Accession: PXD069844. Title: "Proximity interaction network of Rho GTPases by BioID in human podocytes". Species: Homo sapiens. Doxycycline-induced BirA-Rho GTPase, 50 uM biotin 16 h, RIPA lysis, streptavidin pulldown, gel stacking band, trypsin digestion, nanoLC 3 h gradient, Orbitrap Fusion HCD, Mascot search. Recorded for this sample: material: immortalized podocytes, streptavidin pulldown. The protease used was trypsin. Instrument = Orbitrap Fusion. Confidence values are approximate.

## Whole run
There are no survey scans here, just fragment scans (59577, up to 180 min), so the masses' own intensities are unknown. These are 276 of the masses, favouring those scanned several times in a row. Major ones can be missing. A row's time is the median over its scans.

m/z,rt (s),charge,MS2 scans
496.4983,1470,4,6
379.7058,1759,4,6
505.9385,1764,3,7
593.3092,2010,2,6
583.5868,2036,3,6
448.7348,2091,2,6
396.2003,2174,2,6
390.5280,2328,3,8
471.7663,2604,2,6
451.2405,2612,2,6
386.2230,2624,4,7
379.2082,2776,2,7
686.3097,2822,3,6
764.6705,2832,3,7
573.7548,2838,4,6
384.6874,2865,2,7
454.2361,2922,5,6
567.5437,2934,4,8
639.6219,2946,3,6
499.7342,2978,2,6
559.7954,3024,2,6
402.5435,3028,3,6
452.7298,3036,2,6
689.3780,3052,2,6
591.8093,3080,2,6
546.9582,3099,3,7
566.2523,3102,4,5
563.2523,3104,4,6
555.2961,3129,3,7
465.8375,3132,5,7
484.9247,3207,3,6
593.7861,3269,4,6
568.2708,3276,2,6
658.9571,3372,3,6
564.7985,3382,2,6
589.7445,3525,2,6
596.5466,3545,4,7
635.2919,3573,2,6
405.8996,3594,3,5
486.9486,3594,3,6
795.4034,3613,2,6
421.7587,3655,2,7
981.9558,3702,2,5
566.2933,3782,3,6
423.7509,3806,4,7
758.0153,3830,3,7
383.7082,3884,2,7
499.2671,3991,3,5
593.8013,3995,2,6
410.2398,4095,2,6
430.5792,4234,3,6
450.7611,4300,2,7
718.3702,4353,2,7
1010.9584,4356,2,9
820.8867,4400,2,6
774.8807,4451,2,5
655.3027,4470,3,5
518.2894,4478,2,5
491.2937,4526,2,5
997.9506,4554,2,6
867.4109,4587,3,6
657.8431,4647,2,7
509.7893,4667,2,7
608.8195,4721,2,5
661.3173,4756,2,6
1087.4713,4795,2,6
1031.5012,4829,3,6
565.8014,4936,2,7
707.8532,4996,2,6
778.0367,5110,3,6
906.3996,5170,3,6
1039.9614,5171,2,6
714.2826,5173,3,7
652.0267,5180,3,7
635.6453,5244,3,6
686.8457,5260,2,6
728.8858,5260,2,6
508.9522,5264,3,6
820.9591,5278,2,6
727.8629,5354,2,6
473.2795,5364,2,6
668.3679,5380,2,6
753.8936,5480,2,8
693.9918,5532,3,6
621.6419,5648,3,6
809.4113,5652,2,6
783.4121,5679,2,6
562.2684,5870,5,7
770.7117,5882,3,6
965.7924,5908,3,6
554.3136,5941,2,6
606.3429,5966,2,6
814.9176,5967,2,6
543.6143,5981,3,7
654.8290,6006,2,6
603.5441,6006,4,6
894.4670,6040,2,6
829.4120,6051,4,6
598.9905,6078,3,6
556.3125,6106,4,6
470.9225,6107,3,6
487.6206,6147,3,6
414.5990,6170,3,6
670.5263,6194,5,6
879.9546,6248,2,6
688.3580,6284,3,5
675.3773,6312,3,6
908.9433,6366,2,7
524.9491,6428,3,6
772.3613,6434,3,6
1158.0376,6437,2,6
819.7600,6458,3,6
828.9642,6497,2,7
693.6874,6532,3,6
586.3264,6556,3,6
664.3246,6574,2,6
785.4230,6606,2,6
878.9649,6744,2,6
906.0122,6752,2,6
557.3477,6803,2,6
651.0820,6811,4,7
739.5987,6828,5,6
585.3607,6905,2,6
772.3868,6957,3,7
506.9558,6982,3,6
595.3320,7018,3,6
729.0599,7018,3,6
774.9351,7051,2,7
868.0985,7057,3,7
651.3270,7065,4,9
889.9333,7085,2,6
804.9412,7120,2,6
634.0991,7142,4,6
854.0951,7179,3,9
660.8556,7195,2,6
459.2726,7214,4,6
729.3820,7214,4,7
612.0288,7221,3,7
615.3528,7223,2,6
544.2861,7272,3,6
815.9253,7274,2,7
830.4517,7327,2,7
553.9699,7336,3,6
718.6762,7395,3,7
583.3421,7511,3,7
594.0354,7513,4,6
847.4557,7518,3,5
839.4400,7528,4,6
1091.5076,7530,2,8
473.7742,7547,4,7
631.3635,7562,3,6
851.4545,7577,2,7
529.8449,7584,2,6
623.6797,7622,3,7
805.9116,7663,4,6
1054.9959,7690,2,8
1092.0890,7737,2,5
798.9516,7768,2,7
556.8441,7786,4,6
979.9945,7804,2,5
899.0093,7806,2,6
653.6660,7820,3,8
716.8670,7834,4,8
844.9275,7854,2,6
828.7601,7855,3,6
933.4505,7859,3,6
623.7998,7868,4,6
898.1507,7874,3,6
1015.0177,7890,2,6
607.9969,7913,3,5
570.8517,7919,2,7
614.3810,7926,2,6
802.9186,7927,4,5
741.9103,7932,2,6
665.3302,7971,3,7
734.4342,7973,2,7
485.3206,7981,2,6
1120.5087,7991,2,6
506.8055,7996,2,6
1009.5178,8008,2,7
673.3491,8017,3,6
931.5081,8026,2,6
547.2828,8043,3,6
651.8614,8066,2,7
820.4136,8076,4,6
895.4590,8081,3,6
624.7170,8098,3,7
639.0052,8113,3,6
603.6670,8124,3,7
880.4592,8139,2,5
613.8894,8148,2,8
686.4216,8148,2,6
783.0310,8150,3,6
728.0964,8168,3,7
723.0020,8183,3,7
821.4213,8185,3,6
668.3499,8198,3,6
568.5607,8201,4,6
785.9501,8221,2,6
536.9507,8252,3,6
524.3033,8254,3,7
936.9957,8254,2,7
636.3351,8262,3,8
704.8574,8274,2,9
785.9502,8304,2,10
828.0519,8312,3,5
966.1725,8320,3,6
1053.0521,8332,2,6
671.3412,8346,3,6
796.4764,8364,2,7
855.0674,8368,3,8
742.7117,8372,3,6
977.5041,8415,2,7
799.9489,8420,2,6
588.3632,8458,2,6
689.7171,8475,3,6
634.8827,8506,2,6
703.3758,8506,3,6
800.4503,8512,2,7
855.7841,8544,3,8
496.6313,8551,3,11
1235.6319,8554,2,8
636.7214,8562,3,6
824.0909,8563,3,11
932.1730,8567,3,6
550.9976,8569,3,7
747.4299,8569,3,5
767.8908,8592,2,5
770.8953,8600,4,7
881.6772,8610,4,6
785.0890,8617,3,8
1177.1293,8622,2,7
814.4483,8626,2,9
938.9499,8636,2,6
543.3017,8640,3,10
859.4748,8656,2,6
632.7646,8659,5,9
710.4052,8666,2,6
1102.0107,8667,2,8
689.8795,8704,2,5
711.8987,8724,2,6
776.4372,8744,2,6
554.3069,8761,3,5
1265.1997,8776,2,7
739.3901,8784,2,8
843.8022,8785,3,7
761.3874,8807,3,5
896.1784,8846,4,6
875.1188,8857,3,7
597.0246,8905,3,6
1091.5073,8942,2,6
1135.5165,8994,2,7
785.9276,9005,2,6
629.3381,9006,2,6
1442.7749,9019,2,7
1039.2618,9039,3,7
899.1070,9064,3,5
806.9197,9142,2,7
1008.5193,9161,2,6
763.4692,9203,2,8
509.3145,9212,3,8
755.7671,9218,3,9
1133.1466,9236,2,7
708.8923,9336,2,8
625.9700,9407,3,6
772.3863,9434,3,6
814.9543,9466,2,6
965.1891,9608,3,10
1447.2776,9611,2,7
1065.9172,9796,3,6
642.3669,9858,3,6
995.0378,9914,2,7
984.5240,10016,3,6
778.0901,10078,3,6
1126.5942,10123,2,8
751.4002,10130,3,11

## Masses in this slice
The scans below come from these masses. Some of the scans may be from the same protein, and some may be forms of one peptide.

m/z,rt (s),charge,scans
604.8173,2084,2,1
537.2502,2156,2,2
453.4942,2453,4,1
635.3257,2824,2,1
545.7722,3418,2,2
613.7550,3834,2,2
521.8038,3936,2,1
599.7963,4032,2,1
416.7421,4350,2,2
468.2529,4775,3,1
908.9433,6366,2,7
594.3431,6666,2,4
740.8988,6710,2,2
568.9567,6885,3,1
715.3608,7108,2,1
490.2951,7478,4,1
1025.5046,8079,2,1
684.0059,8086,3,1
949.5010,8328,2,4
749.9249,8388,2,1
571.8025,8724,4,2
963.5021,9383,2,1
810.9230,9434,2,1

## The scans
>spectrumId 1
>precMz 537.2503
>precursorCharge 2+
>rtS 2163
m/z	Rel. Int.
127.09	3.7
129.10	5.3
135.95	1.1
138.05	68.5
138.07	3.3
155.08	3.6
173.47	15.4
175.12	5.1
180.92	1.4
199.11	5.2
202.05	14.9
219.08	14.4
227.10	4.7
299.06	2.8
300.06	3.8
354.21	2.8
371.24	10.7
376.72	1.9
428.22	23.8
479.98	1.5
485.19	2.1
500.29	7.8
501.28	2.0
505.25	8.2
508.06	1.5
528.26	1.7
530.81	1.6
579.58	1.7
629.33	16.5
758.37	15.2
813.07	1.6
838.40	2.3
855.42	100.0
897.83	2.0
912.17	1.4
Best hit: AM(+15.99)PEEEPVR
Est. probability: 99%
From: Probable ATP-dependent RNA helicase DDX27 (DDX27, Q96GQ7)
Fragment annotation: 175.12 [y1 +R], 371.24 [y3 +PV], 500.29 [y4 +E], 629.33 [y5 +E], 758.37 [y6 +E], 855.42 [y7 +P], 428.22 [y7++], 219.08 [b2 +AM(+15.99)], 354.21 [y3-NH3], 838.40 [y7-NH3], 155.08 [b2-CH4SO], 505.25 [parent-CH4SO++], 199.11 [PE-CO internal], 227.10 [PE internal], 485.19 [PEEE internal]

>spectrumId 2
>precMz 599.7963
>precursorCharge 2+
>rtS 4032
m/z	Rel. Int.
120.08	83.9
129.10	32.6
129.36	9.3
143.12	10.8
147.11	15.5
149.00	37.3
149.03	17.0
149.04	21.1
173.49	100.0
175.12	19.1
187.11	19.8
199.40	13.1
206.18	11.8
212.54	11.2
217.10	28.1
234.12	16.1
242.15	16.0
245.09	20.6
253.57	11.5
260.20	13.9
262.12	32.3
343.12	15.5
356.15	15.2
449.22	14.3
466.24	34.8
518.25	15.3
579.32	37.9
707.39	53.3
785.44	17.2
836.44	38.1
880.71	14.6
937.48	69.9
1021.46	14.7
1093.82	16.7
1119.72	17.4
Best hit: FNTEQIQYR
Est. probability: 99%
From: Protein FAM83B (FAM83B, Q5T0W9)
Fragment annotation: 175.12 [y1 +R], 466.24 [y3 +QY], 579.32 [y4 +I], 707.39 [y5 +Q], 836.44 [y6 +E], 937.48 [y7 +T], 262.12 [b2 +FN], 449.22 [y3-NH3], 245.09 [b2-NH3], 234.12 [a2], 242.15 [QI internal], 120.08 [immonium F]

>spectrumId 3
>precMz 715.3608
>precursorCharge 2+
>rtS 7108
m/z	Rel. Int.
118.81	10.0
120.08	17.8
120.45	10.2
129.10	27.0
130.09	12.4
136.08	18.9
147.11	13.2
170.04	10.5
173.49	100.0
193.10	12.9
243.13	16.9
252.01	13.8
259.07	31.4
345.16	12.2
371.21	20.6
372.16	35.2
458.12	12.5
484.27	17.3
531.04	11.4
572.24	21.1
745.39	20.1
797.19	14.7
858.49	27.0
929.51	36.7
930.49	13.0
Best hit: (-17.03)-QM(+15.99)LEALNFLHSK
Est. probability: 99%
From: Serine/threonine-protein kinase 10 (STK10, O94804)
Fragment annotation: 147.11 [y1 +K], 371.21 [y3 +HS], 745.39 [y6 +NFL], 858.49 [y7 +L], 929.51 [y8 +A], 259.07 [b2 +(-17.03)-QM(+15.99)], 372.16 [b3 +L], 572.24 [b5 +EA], 129.10 [y1-H2O], 130.09 [y1-NH3], 243.13 [LE internal], 120.08 [immonium F]

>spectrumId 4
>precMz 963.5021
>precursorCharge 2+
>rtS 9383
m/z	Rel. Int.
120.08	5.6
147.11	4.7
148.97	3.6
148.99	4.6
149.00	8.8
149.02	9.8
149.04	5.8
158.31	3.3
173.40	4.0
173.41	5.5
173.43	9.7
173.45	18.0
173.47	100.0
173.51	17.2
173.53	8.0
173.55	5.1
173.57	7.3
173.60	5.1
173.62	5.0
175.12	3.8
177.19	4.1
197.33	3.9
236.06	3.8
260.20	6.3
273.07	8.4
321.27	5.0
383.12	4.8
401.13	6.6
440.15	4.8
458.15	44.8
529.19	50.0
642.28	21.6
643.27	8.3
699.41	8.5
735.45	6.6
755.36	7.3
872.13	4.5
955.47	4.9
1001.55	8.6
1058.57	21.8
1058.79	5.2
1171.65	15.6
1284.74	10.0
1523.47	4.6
Best hit: (+27.99)-DEQGALLLGHELQSFLK
Est. probability: 90%
From: HMG domain-containing protein 4 (HMGXB4, Q9UGU5)
Fragment annotation: 147.11 [y1 +K], 260.20 [y2 +L], 735.45 [y6], 1001.55 [y8 +HE], 1058.57 [y9 +G], 1171.65 [y10 +L], 1284.74 [y11 +L], 699.41 [y12++ +L], 273.07 [b2 +(+27.99)-DE], 401.13 [b3 +Q], 458.15 [b4 +G], 529.19 [b5 +A], 642.28 [b6 +L], 755.36 [b7 +L], 383.12 [b3-H2O], 440.15 [b4-H2O], 120.08 [immonium F]

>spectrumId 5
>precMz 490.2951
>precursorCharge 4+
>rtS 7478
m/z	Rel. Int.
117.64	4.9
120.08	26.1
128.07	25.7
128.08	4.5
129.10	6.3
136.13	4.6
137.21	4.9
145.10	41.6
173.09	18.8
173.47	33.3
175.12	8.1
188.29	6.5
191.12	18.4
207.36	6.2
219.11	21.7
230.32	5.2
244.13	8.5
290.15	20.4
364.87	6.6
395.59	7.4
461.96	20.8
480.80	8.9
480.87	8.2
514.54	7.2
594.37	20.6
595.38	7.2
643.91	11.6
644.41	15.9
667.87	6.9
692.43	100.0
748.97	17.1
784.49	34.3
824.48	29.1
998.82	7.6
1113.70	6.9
Best hit: TAAFALPVLERLIYKPR
Est. probability: 99%
From: Probable ATP-dependent RNA helicase DDX27 (DDX27, Q96GQ7)
Fragment annotation: 175.12 [y1 +R], 594.37 [y9++], 643.91 [y10++ +V], 692.43 [y11++ +P], 461.96 [y11+++], 748.97 [y12++ +L], 784.49 [y13++ +A], 173.09 [b2 +TA], 244.13 [b3 +A], 128.08 [y2-NH3++], 145.10 [a2], 191.12 [AF-CO internal], 219.11 [AF internal], 290.15 [AAF internal], 120.08 [immonium F], 644.41 [y10++ isotope]

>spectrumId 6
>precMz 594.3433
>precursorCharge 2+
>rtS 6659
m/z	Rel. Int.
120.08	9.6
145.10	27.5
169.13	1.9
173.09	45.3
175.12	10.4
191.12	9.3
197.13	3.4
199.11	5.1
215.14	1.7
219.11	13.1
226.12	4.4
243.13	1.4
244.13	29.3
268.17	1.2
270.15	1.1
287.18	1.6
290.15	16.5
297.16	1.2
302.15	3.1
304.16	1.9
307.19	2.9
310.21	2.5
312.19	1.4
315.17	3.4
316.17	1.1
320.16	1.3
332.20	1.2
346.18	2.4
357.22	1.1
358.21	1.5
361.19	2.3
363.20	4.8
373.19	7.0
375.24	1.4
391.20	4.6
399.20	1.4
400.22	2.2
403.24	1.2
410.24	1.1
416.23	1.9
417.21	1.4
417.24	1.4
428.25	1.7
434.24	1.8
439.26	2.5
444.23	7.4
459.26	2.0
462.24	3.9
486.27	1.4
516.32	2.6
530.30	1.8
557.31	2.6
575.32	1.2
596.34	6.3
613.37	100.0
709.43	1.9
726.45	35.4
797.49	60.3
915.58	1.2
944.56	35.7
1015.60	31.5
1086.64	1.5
Against scan 5, this peptide measures about 770.48 Da lighter. Recurring here: that scan's b2, b3 and y1. Moved by the same mass, divided by the ion's charge: scan 5's y11++ to 307.19 (y5++ here).
Best hit: TAAFALPVLER
Est. probability: 99%
From: Probable ATP-dependent RNA helicase DDX27 (DDX27, Q96GQ7)
Fragment annotation: 175.12 [y1 +R], 304.16 [y2 +E], 417.24 [y3 +L], 516.32 [y4 +V], 613.37 [y5 +P], 307.19 [y5++], 726.45 [y6 +L], 797.49 [y7 +A], 944.56 [y8 +F], 1015.60 [y9 +A], 1086.64 [y10 +A], 173.09 [b2 +TA], 244.13 [b3 +A], 391.20 [b4 +F], 462.24 [b5 +A], 575.32 [b6 +L], 400.22 [y3-NH3], 596.34 [y5-NH3], 709.43 [y6-NH3], 226.12 [b3-H2O], 373.19 [b4-H2O], 444.23 [b5-H2O], 557.31 [b6-H2O], 145.10 [a2], 363.20 [a4], 434.24 [a5], 169.13 [PV-CO internal], 191.12 [AF-CO internal], 197.13 [PV internal], 215.14 [LE-CO internal], 219.11 [AF internal], 243.13 [LE internal], 290.15 [AAF internal], 310.21 [LPV internal], 332.20 [FAL internal], 361.19 [AAFA internal], 403.24 [AFAL internal], 439.26 [PVLE internal], 120.08 [immonium F]

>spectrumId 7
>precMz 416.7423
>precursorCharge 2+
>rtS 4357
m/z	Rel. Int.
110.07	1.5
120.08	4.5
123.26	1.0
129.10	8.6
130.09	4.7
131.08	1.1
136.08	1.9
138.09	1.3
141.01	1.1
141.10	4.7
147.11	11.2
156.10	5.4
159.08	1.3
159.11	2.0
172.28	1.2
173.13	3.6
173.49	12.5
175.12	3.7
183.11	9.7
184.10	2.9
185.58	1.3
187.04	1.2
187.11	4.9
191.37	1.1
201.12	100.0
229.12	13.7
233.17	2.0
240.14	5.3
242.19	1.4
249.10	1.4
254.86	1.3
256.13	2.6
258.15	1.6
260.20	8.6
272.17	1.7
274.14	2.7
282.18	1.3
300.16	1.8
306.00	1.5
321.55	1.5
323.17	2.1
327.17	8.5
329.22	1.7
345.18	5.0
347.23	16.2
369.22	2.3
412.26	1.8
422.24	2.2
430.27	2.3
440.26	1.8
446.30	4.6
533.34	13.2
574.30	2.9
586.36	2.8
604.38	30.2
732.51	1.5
Best hit: DLASVSLK
Est. probability: 99%
From: Probable ATP-dependent RNA helicase DDX27 (DDX27, Q96GQ7)
Fragment annotation: 147.11 [y1 +K], 260.20 [y2 +L], 347.23 [y3 +S], 446.30 [y4 +V], 533.34 [y5 +S], 604.38 [y6 +A], 229.12 [b2 +DL], 300.16 [b3 +A], 129.10 [y1-H2O], 130.09 [y1-NH3], 242.19 [y2-H2O], 329.22 [y3-H2O], 586.36 [y6-H2O], 201.12 [a2], 131.08 [AS-CO internal], 159.08 [AS internal], 159.11 [SV-CO internal], 187.11 [SV internal], 240.14 [ASV-H2O internal], 256.13 [SVS-H2O internal], 258.15 [ASV internal], 274.14 [SVS internal], 345.18 [ASVS internal]

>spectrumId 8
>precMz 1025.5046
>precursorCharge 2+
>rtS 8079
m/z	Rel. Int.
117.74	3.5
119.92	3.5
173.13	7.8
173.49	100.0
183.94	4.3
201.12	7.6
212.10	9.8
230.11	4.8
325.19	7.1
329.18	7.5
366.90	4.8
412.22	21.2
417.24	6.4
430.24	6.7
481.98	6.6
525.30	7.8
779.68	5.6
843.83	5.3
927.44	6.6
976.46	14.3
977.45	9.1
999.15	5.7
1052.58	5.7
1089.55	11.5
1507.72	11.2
Best hit: SIQTIC(+58.01)SGLLTDVEDQAAK
Est. probability: 90%
From: Lysine-specific demethylase RSBN1L (RSBN1L, Q6PCB5)
Fragment annotation: 417.24 [y4], 976.46 [y9], 1089.55 [y10 +L], 1507.72 [y14], 201.12 [b2 +SI], 329.18 [b3 +Q], 430.24 [b4 +T], 412.22 [b4-H2O], 525.30 [b5-H2O], 173.13 [a2]

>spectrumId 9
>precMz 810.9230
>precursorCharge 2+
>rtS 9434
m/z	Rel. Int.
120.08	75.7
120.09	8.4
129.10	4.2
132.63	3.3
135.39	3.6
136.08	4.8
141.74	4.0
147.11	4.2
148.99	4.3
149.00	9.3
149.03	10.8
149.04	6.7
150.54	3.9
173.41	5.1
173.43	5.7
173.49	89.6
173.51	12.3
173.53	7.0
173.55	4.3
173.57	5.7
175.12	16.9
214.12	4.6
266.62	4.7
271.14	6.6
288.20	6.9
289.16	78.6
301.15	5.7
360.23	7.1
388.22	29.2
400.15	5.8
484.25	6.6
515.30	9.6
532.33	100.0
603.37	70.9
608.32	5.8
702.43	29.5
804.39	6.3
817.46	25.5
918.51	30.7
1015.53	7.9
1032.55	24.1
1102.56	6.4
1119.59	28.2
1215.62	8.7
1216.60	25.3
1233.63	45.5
Best hit: (+27.99)-IFVNSNTDVAPFLR
Est. probability: 85%
From: Probable ATP-dependent RNA helicase DDX27 (DDX27, Q96GQ7)
Fragment annotation: 175.12 [y1 +R], 288.20 [y2 +L], 532.33 [y4 +PF], 603.37 [y5 +A], 702.43 [y6 +V], 817.46 [y7 +D], 918.51 [y8 +T], 1032.55 [y9 +N], 1119.59 [y10 +S], 1233.63 [y11 +N], 289.16 [b2 +(+27.99)-IF], 388.22 [b3 +V], 804.39 [b7], 515.30 [y4-NH3], 1015.53 [y9-NH3], 1102.56 [y10-NH3], 1215.62 [y11-H2O], 1216.60 [y11-NH3], 608.32 [y11-H2O++], 271.14 [b2-H2O], 484.25 [b4-H2O], 360.23 [a3], 214.12 [VN internal], 120.08 [immonium F]

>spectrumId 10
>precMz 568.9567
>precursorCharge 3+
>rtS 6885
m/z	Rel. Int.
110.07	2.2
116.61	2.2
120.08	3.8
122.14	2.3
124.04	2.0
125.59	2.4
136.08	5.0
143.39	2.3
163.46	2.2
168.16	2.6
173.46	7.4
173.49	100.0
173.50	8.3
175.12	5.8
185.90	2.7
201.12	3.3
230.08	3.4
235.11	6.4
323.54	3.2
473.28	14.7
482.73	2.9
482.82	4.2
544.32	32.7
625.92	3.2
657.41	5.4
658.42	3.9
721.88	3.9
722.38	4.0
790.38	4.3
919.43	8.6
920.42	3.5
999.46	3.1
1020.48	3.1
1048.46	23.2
Best hit: DFLREEEEIAAQVR
Est. probability: 99%
From: HMG domain-containing protein 4 (HMGXB4, Q9UGU5)
Fragment annotation: 175.12 [y1 +R], 473.28 [y4 +AQV], 544.32 [y5 +A], 657.41 [y6 +I], 721.88 [y12++], 790.38 [b6], 919.43 [b7 +E], 1048.46 [b8 +E], 235.11 [a2], 120.08 [immonium F], 722.38 [y12++ isotope]

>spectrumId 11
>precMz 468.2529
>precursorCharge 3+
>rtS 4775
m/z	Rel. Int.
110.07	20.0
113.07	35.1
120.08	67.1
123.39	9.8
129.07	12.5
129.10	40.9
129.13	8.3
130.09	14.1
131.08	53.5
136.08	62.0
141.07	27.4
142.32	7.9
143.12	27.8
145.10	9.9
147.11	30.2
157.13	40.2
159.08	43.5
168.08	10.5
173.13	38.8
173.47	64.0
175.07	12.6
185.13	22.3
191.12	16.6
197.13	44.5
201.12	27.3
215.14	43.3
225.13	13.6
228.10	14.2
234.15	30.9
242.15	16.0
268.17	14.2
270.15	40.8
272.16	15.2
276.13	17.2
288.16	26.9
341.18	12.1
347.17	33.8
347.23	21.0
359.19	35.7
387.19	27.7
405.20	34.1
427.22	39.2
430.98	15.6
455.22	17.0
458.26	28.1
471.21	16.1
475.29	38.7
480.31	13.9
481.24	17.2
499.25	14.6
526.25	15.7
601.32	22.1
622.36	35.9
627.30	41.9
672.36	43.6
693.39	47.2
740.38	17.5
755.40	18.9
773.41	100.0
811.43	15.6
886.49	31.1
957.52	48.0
Best hit: no reliable match

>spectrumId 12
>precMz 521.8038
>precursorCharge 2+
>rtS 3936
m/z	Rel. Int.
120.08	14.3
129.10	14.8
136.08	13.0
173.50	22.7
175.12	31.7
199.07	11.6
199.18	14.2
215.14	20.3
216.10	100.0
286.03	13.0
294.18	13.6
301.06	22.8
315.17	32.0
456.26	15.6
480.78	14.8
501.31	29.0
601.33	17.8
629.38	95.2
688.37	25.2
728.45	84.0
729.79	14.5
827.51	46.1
Best hit: TNVVQAAIAR
Est. probability: 99%
From: Phosphatidylinositide phosphatase SAC2 (INPP5F, Q9Y2H2)
Fragment annotation: 175.12 [y1 +R], 501.31 [y5], 629.38 [y6 +Q], 728.45 [y7 +V], 827.51 [y8 +V], 216.10 [b2 +TN], 315.17 [b3 +V], 199.07 [b2-NH3]

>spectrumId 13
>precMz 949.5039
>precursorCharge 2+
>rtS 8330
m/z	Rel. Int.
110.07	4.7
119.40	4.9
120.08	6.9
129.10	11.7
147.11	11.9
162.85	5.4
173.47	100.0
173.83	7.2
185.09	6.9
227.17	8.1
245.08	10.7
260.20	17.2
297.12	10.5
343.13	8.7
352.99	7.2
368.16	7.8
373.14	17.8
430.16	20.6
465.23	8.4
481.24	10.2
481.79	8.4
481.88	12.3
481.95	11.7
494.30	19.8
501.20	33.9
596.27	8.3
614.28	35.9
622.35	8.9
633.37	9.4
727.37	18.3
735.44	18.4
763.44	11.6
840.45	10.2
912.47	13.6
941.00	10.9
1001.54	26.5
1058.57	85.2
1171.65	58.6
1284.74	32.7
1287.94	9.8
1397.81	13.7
Against scan 4, the neutral mass is about 28.00 Da lighter. The peaks in common include scan 4's y1, y2, y6, y8, y9, y10 and y11. Shifted by that mass: scan 4's b2 to 245.08, b3 to 373.14, b4 to 430.16, b5 to 501.20, b6 to 614.28.
Best hit: DEQGALLLGHELQSFLK
Est. probability: 99%
From: HMG domain-containing protein 4 (HMGXB4, Q9UGU5)
Fragment annotation: 147.11 [y1 +K], 260.20 [y2 +L], 494.30 [y4 +SF], 622.35 [y5 +Q], 735.44 [y6 +L], 1001.54 [y8 +HE], 1058.57 [y9 +G], 1171.65 [y10 +L], 1284.74 [y11 +L], 1397.81 [y12 +L], 763.44 [y14++ +GA], 245.08 [b2 +DE], 373.14 [b3 +Q], 430.16 [b4 +G], 501.20 [b5 +A], 614.28 [b6 +L], 727.37 [b7 +L], 840.45 [b8 +L], 129.10 [y1-H2O], 596.27 [b6-H2O], 941.00 [parent-NH3++], 110.07 [immonium H], 120.08 [immonium F]

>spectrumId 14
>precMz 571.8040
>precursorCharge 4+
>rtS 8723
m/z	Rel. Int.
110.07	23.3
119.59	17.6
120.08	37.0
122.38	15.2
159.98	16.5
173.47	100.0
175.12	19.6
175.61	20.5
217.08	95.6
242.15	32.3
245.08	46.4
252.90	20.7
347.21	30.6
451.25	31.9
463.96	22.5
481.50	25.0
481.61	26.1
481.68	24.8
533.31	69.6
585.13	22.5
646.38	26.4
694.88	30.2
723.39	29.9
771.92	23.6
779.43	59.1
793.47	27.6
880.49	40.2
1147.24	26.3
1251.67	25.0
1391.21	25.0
Best hit: DEQGALLLGHELQSFLK(+58.01)TAR
Est. probability: 40%
From: HMG domain-containing protein 4 (HMGXB4, Q9UGU5), if the peptide is right
Fragment annotation: 175.12 [y1 +R], 347.21 [y3 +TA], 533.31 [y4 +K(+58.01)], 793.47 [y6 +FL], 880.49 [y7 +S], 779.43 [y13++], 245.08 [b2 +DE], 217.08 [a2], 242.15 [LQ internal], 110.07 [immonium H], 120.08 [immonium F]

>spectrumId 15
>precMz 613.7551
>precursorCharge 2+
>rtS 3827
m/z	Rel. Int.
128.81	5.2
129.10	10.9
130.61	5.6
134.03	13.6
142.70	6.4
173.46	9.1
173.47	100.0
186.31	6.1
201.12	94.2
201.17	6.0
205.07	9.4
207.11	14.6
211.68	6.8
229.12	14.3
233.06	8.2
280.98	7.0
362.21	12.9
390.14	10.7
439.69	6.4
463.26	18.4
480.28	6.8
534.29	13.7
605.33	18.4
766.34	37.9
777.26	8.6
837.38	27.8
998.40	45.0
Best hit: DIC(+58.01)AC(+58.01)AATGTGK
Est. probability: 99%
From: Probable ATP-dependent RNA helicase DDX27 (DDX27, Q96GQ7)
Fragment annotation: 362.21 [y4], 463.26 [y5 +T], 534.29 [y6 +A], 605.33 [y7 +A], 766.34 [y8 +C(+58.01)], 837.38 [y9 +A], 998.40 [y10 +C(+58.01)], 229.12 [b2 +DI], 390.14 [b3 +C(+58.01)], 129.10 [y1-H2O], 201.12 [a2], 205.07 [C(+58.01)A-CO internal], 233.06 [C(+58.01)A internal]

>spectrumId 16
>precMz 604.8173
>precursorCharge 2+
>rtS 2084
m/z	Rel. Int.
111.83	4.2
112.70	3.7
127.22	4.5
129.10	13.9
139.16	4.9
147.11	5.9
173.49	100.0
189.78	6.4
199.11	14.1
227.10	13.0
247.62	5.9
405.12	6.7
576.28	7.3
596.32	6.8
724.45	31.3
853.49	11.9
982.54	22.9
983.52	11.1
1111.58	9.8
Best hit: PEEEPVRGPAK
Est. probability: 99%
From: Probable ATP-dependent RNA helicase DDX27 (DDX27, Q96GQ7)
Fragment annotation: 147.11 [y1 +K], 724.45 [y7], 853.49 [y8 +E], 982.54 [y9 +E], 1111.58 [y10 +E], 227.10 [b2 +PE], 129.10 [y1-H2O], 199.11 [a2]

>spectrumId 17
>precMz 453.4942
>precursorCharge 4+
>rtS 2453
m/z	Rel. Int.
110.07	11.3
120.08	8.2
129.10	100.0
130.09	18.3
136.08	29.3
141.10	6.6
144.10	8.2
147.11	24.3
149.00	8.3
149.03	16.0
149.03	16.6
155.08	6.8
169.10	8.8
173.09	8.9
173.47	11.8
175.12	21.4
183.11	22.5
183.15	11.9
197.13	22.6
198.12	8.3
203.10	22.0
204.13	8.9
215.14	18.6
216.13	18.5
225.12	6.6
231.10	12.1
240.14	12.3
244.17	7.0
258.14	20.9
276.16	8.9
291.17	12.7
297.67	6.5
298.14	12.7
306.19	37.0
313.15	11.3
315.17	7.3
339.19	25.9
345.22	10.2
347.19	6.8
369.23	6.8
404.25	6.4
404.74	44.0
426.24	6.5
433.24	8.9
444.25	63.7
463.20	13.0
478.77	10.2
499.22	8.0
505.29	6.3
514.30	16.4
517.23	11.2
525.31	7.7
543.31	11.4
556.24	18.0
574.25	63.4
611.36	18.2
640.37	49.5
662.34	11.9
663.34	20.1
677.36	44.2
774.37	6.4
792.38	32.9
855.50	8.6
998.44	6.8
Best hit: KEGSDGPLATSKPVPAEK
Est. probability: 99%
From: Signal recognition particle receptor subunit alpha (SRPRA, P08240)
Fragment annotation: 147.11 [y1 +K], 276.16 [y2 +E], 347.19 [y3 +A], 444.25 [y4 +P], 543.31 [y5 +V], 640.37 [y6 +P], 855.50 [y8 +SK], 478.77 [y9++ +T], 514.30 [y10++ +A], 258.14 [b2 +KE], 315.17 [b3 +G], 517.23 [b5 +SD], 574.25 [b6 +G], 129.10 [y1-H2O], 130.09 [y1-NH3], 426.24 [y4-H2O], 525.31 [y5-H2O], 505.29 [y10-H2O++], 240.14 [b2-H2O], 298.14 [b3-NH3], 499.22 [b5-H2O], 556.24 [b6-H2O]

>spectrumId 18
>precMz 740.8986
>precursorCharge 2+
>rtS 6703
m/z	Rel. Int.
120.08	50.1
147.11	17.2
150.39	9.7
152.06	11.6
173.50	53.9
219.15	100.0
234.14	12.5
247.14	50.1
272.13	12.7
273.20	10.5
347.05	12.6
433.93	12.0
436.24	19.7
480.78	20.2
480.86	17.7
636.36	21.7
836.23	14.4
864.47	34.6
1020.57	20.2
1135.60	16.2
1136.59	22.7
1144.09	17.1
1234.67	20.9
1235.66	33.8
Best hit: FVVDGVEVSITTSK
Est. probability: 99%
From: Serine/threonine-protein kinase 10 (STK10, O94804)
Fragment annotation: 147.11 [y1 +K], 234.14 [y2 +S], 436.24 [y4 +TT], 636.36 [y6 +SI], 864.47 [y8 +EV], 1020.57 [y10 +GV], 1135.60 [y11 +D], 1234.67 [y12 +V], 247.14 [b2 +FV], 219.15 [a2], 272.13 [VDG internal], 120.08 [immonium F]

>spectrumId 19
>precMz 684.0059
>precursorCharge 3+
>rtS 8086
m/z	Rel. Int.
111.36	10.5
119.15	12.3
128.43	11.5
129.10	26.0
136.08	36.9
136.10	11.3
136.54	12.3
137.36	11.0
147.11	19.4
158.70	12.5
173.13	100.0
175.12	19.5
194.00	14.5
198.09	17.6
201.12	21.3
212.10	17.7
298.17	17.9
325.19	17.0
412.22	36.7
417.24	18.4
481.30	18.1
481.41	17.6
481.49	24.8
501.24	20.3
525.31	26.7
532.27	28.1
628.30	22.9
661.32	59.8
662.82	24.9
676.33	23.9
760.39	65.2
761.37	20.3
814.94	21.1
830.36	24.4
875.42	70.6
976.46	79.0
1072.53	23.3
The same neutral mass as scan 8, in a different charge state and at about the same time. Recurring here: that scan's b2, y4 and y9.
Best hit: SIQTIC(+58.01)SGLLTDVEDQAAK
Est. probability: 90%
From: Lysine-specific demethylase RSBN1L (RSBN1L, Q6PCB5)
Fragment annotation: 147.11 [y1 +K], 417.24 [y4 +QAA], 532.27 [y5 +D], 661.32 [y6 +E], 760.39 [y7 +V], 875.42 [y8 +D], 976.46 [y9 +T], 201.12 [b2 +SI], 129.10 [y1-H2O], 412.22 [b4-H2O], 525.31 [b5-H2O], 173.13 [a2]

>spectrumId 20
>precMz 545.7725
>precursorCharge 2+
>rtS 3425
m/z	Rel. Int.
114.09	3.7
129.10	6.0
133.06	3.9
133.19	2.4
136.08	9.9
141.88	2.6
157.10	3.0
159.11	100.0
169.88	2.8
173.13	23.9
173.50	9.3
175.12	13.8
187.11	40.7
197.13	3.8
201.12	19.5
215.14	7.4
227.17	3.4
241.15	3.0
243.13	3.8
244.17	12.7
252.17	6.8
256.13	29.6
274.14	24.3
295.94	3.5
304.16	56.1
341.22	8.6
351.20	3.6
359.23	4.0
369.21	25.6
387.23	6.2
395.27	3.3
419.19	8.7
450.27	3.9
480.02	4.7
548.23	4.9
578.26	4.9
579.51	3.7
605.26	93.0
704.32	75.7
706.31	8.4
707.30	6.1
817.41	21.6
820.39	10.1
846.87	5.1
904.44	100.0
Best hit: SVSLVGEDER
Est. probability: 99%
From: Probable ATP-dependent RNA helicase DDX27 (DDX27, Q96GQ7)
Fragment annotation: 175.12 [y1 +R], 304.16 [y2 +E], 419.19 [y3 +D], 548.23 [y4 +E], 605.26 [y5 +G], 704.32 [y6 +V], 817.41 [y7 +L], 904.44 [y8 +S], 187.11 [b2 +SV], 274.14 [b3 +S], 387.23 [b4 +L], 256.13 [b3-H2O], 369.21 [b4-H2O], 159.11 [a2], 359.23 [a4], 129.10 [VG-CO internal], 157.10 [VG internal], 173.13 [SL-CO internal], 201.12 [SL internal]

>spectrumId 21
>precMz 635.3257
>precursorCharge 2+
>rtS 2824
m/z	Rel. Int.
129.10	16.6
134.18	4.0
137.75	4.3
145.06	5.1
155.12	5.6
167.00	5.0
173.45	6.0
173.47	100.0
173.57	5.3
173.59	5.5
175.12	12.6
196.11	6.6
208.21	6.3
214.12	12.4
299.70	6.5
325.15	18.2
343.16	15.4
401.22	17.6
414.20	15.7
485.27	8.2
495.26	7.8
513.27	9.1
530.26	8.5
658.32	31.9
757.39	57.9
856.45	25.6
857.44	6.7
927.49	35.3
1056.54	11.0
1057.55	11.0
Best hit: (+27.99)-GKEAVVQEPER
Est. probability: 90%
From: Probable ATP-dependent RNA helicase DDX27 (DDX27, Q96GQ7)
Fragment annotation: 175.12 [y1 +R], 401.22 [y3 +PE], 530.26 [y4 +E], 658.32 [y5 +Q], 757.39 [y6 +V], 856.45 [y7 +V], 927.49 [y8 +A], 1056.54 [y9 +E], 214.12 [b2 +(+27.99)-GK], 343.16 [b3 +E], 414.20 [b4 +A], 513.27 [b5 +V], 196.11 [b2-H2O], 325.15 [b3-H2O], 495.26 [b5-H2O], 485.27 [a5], 1057.55 [y9 isotope]

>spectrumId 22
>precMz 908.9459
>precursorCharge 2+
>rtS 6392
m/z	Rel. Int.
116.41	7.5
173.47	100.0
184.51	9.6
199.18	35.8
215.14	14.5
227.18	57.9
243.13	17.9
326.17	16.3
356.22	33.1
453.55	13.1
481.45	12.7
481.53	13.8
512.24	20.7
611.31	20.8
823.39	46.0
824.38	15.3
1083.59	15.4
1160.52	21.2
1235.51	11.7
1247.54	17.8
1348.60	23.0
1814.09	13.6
Best hit: LLELTSSYSPDVSDYK
Est. probability: 99%
From: Coilin (COIL, P38432)
Fragment annotation: 512.24 [y4], 611.31 [y5 +V], 823.39 [y7 +PD], 1160.52 [y10 +SYS], 1247.54 [y11 +S], 1348.60 [y12 +T], 227.18 [b2 +LL], 356.22 [b3 +E], 199.18 [a2], 215.14 [LT internal], 243.13 [LE internal]

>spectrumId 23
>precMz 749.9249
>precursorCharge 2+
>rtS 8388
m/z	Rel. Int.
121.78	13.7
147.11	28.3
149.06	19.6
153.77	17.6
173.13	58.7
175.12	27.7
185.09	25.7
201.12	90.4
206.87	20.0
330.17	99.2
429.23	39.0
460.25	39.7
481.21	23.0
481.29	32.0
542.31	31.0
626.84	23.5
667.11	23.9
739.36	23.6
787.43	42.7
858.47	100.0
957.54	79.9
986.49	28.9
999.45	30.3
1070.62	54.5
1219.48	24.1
Best hit: SLEVLVADLVNAQK
Est. probability: 99%
From: E3 ubiquitin-protein ligase XIAP (XIAP, P98170)
Fragment annotation: 147.11 [y1 +K], 460.25 [y4 +NAQ], 787.43 [y7 +DLV], 858.47 [y8 +A], 957.54 [y9 +V], 1070.62 [y10 +L], 201.12 [b2 +SL], 330.17 [b3 +E], 429.23 [b4 +V], 542.31 [b5 +L], 173.13 [a2]

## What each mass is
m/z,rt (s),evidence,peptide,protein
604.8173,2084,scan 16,PEEEPVRGPAK,DDX27
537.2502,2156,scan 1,AM(+15.99)PEEEPVR,DDX27
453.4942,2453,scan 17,KEGSDGPLATSKPVPAEK,SRPRA
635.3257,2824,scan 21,(+27.99)-GKEAVVQEPER,DDX27
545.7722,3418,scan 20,SVSLVGEDER,DDX27
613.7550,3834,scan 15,DIC(+58.01)AC(+58.01)AATGTGK,DDX27
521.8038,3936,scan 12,TNVVQAAIAR,INPP5F
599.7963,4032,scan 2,FNTEQIQYR,FAM83B
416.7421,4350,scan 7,DLASVSLK,DDX27
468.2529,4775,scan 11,unknown,-
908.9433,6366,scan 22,LLELTSSYSPDVSDYK,COIL
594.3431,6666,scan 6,TAAFALPVLER,DDX27
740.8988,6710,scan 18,FVVDGVEVSITTSK,STK10
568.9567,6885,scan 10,DFLREEEEIAAQVR,HMGXB4
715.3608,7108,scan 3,(-17.03)-QM(+15.99)LEALNFLHSK,STK10
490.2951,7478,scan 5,TAAFALPVLERLIYKPR,DDX27
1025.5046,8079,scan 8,SIQTIC(+58.01)SGLLTDVEDQAAK,RSBN1L
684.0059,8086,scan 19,SIQTIC(+58.01)SGLLTDVEDQAAK,RSBN1L
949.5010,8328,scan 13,DEQGALLLGHELQSFLK,HMGXB4
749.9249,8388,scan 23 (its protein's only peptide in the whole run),SLEVLVADLVNAQK,XIAP (rests on one peptide)
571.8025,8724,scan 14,DEQGALLLGHELQSFLK(+58.01)TAR (only a guess),"HMGXB4, if the peptide is right"
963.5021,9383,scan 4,(+27.99)-DEQGALLLGHELQSFLK,HMGXB4
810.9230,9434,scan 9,(+27.99)-IFVNSNTDVAPFLR,DDX27

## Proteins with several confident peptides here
- Scans 1, 5, 6, 7, 9, 15, 16, 20 and 21: 9 peptides of Probable ATP-dependent RNA helicase DDX27 (DDX27, Q96GQ7). These scans cover residues 226-254, 380-387, 392-405, 532-541, 609-619 and 695-707 of its 765 residues.
- Scans 3 and 18: 2 peptides of Serine/threonine-protein kinase 10 (STK10, O94804). These scans cover residues 140-151 and 533-546 of its 968 residues.
- Scans 4, 10 and 13: 2 peptides of HMG domain-containing protein 4 (HMGXB4, Q9UGU5). These scans cover residues 39-52 and 230-246 of its 601 residues. Scan 14 may belong here too.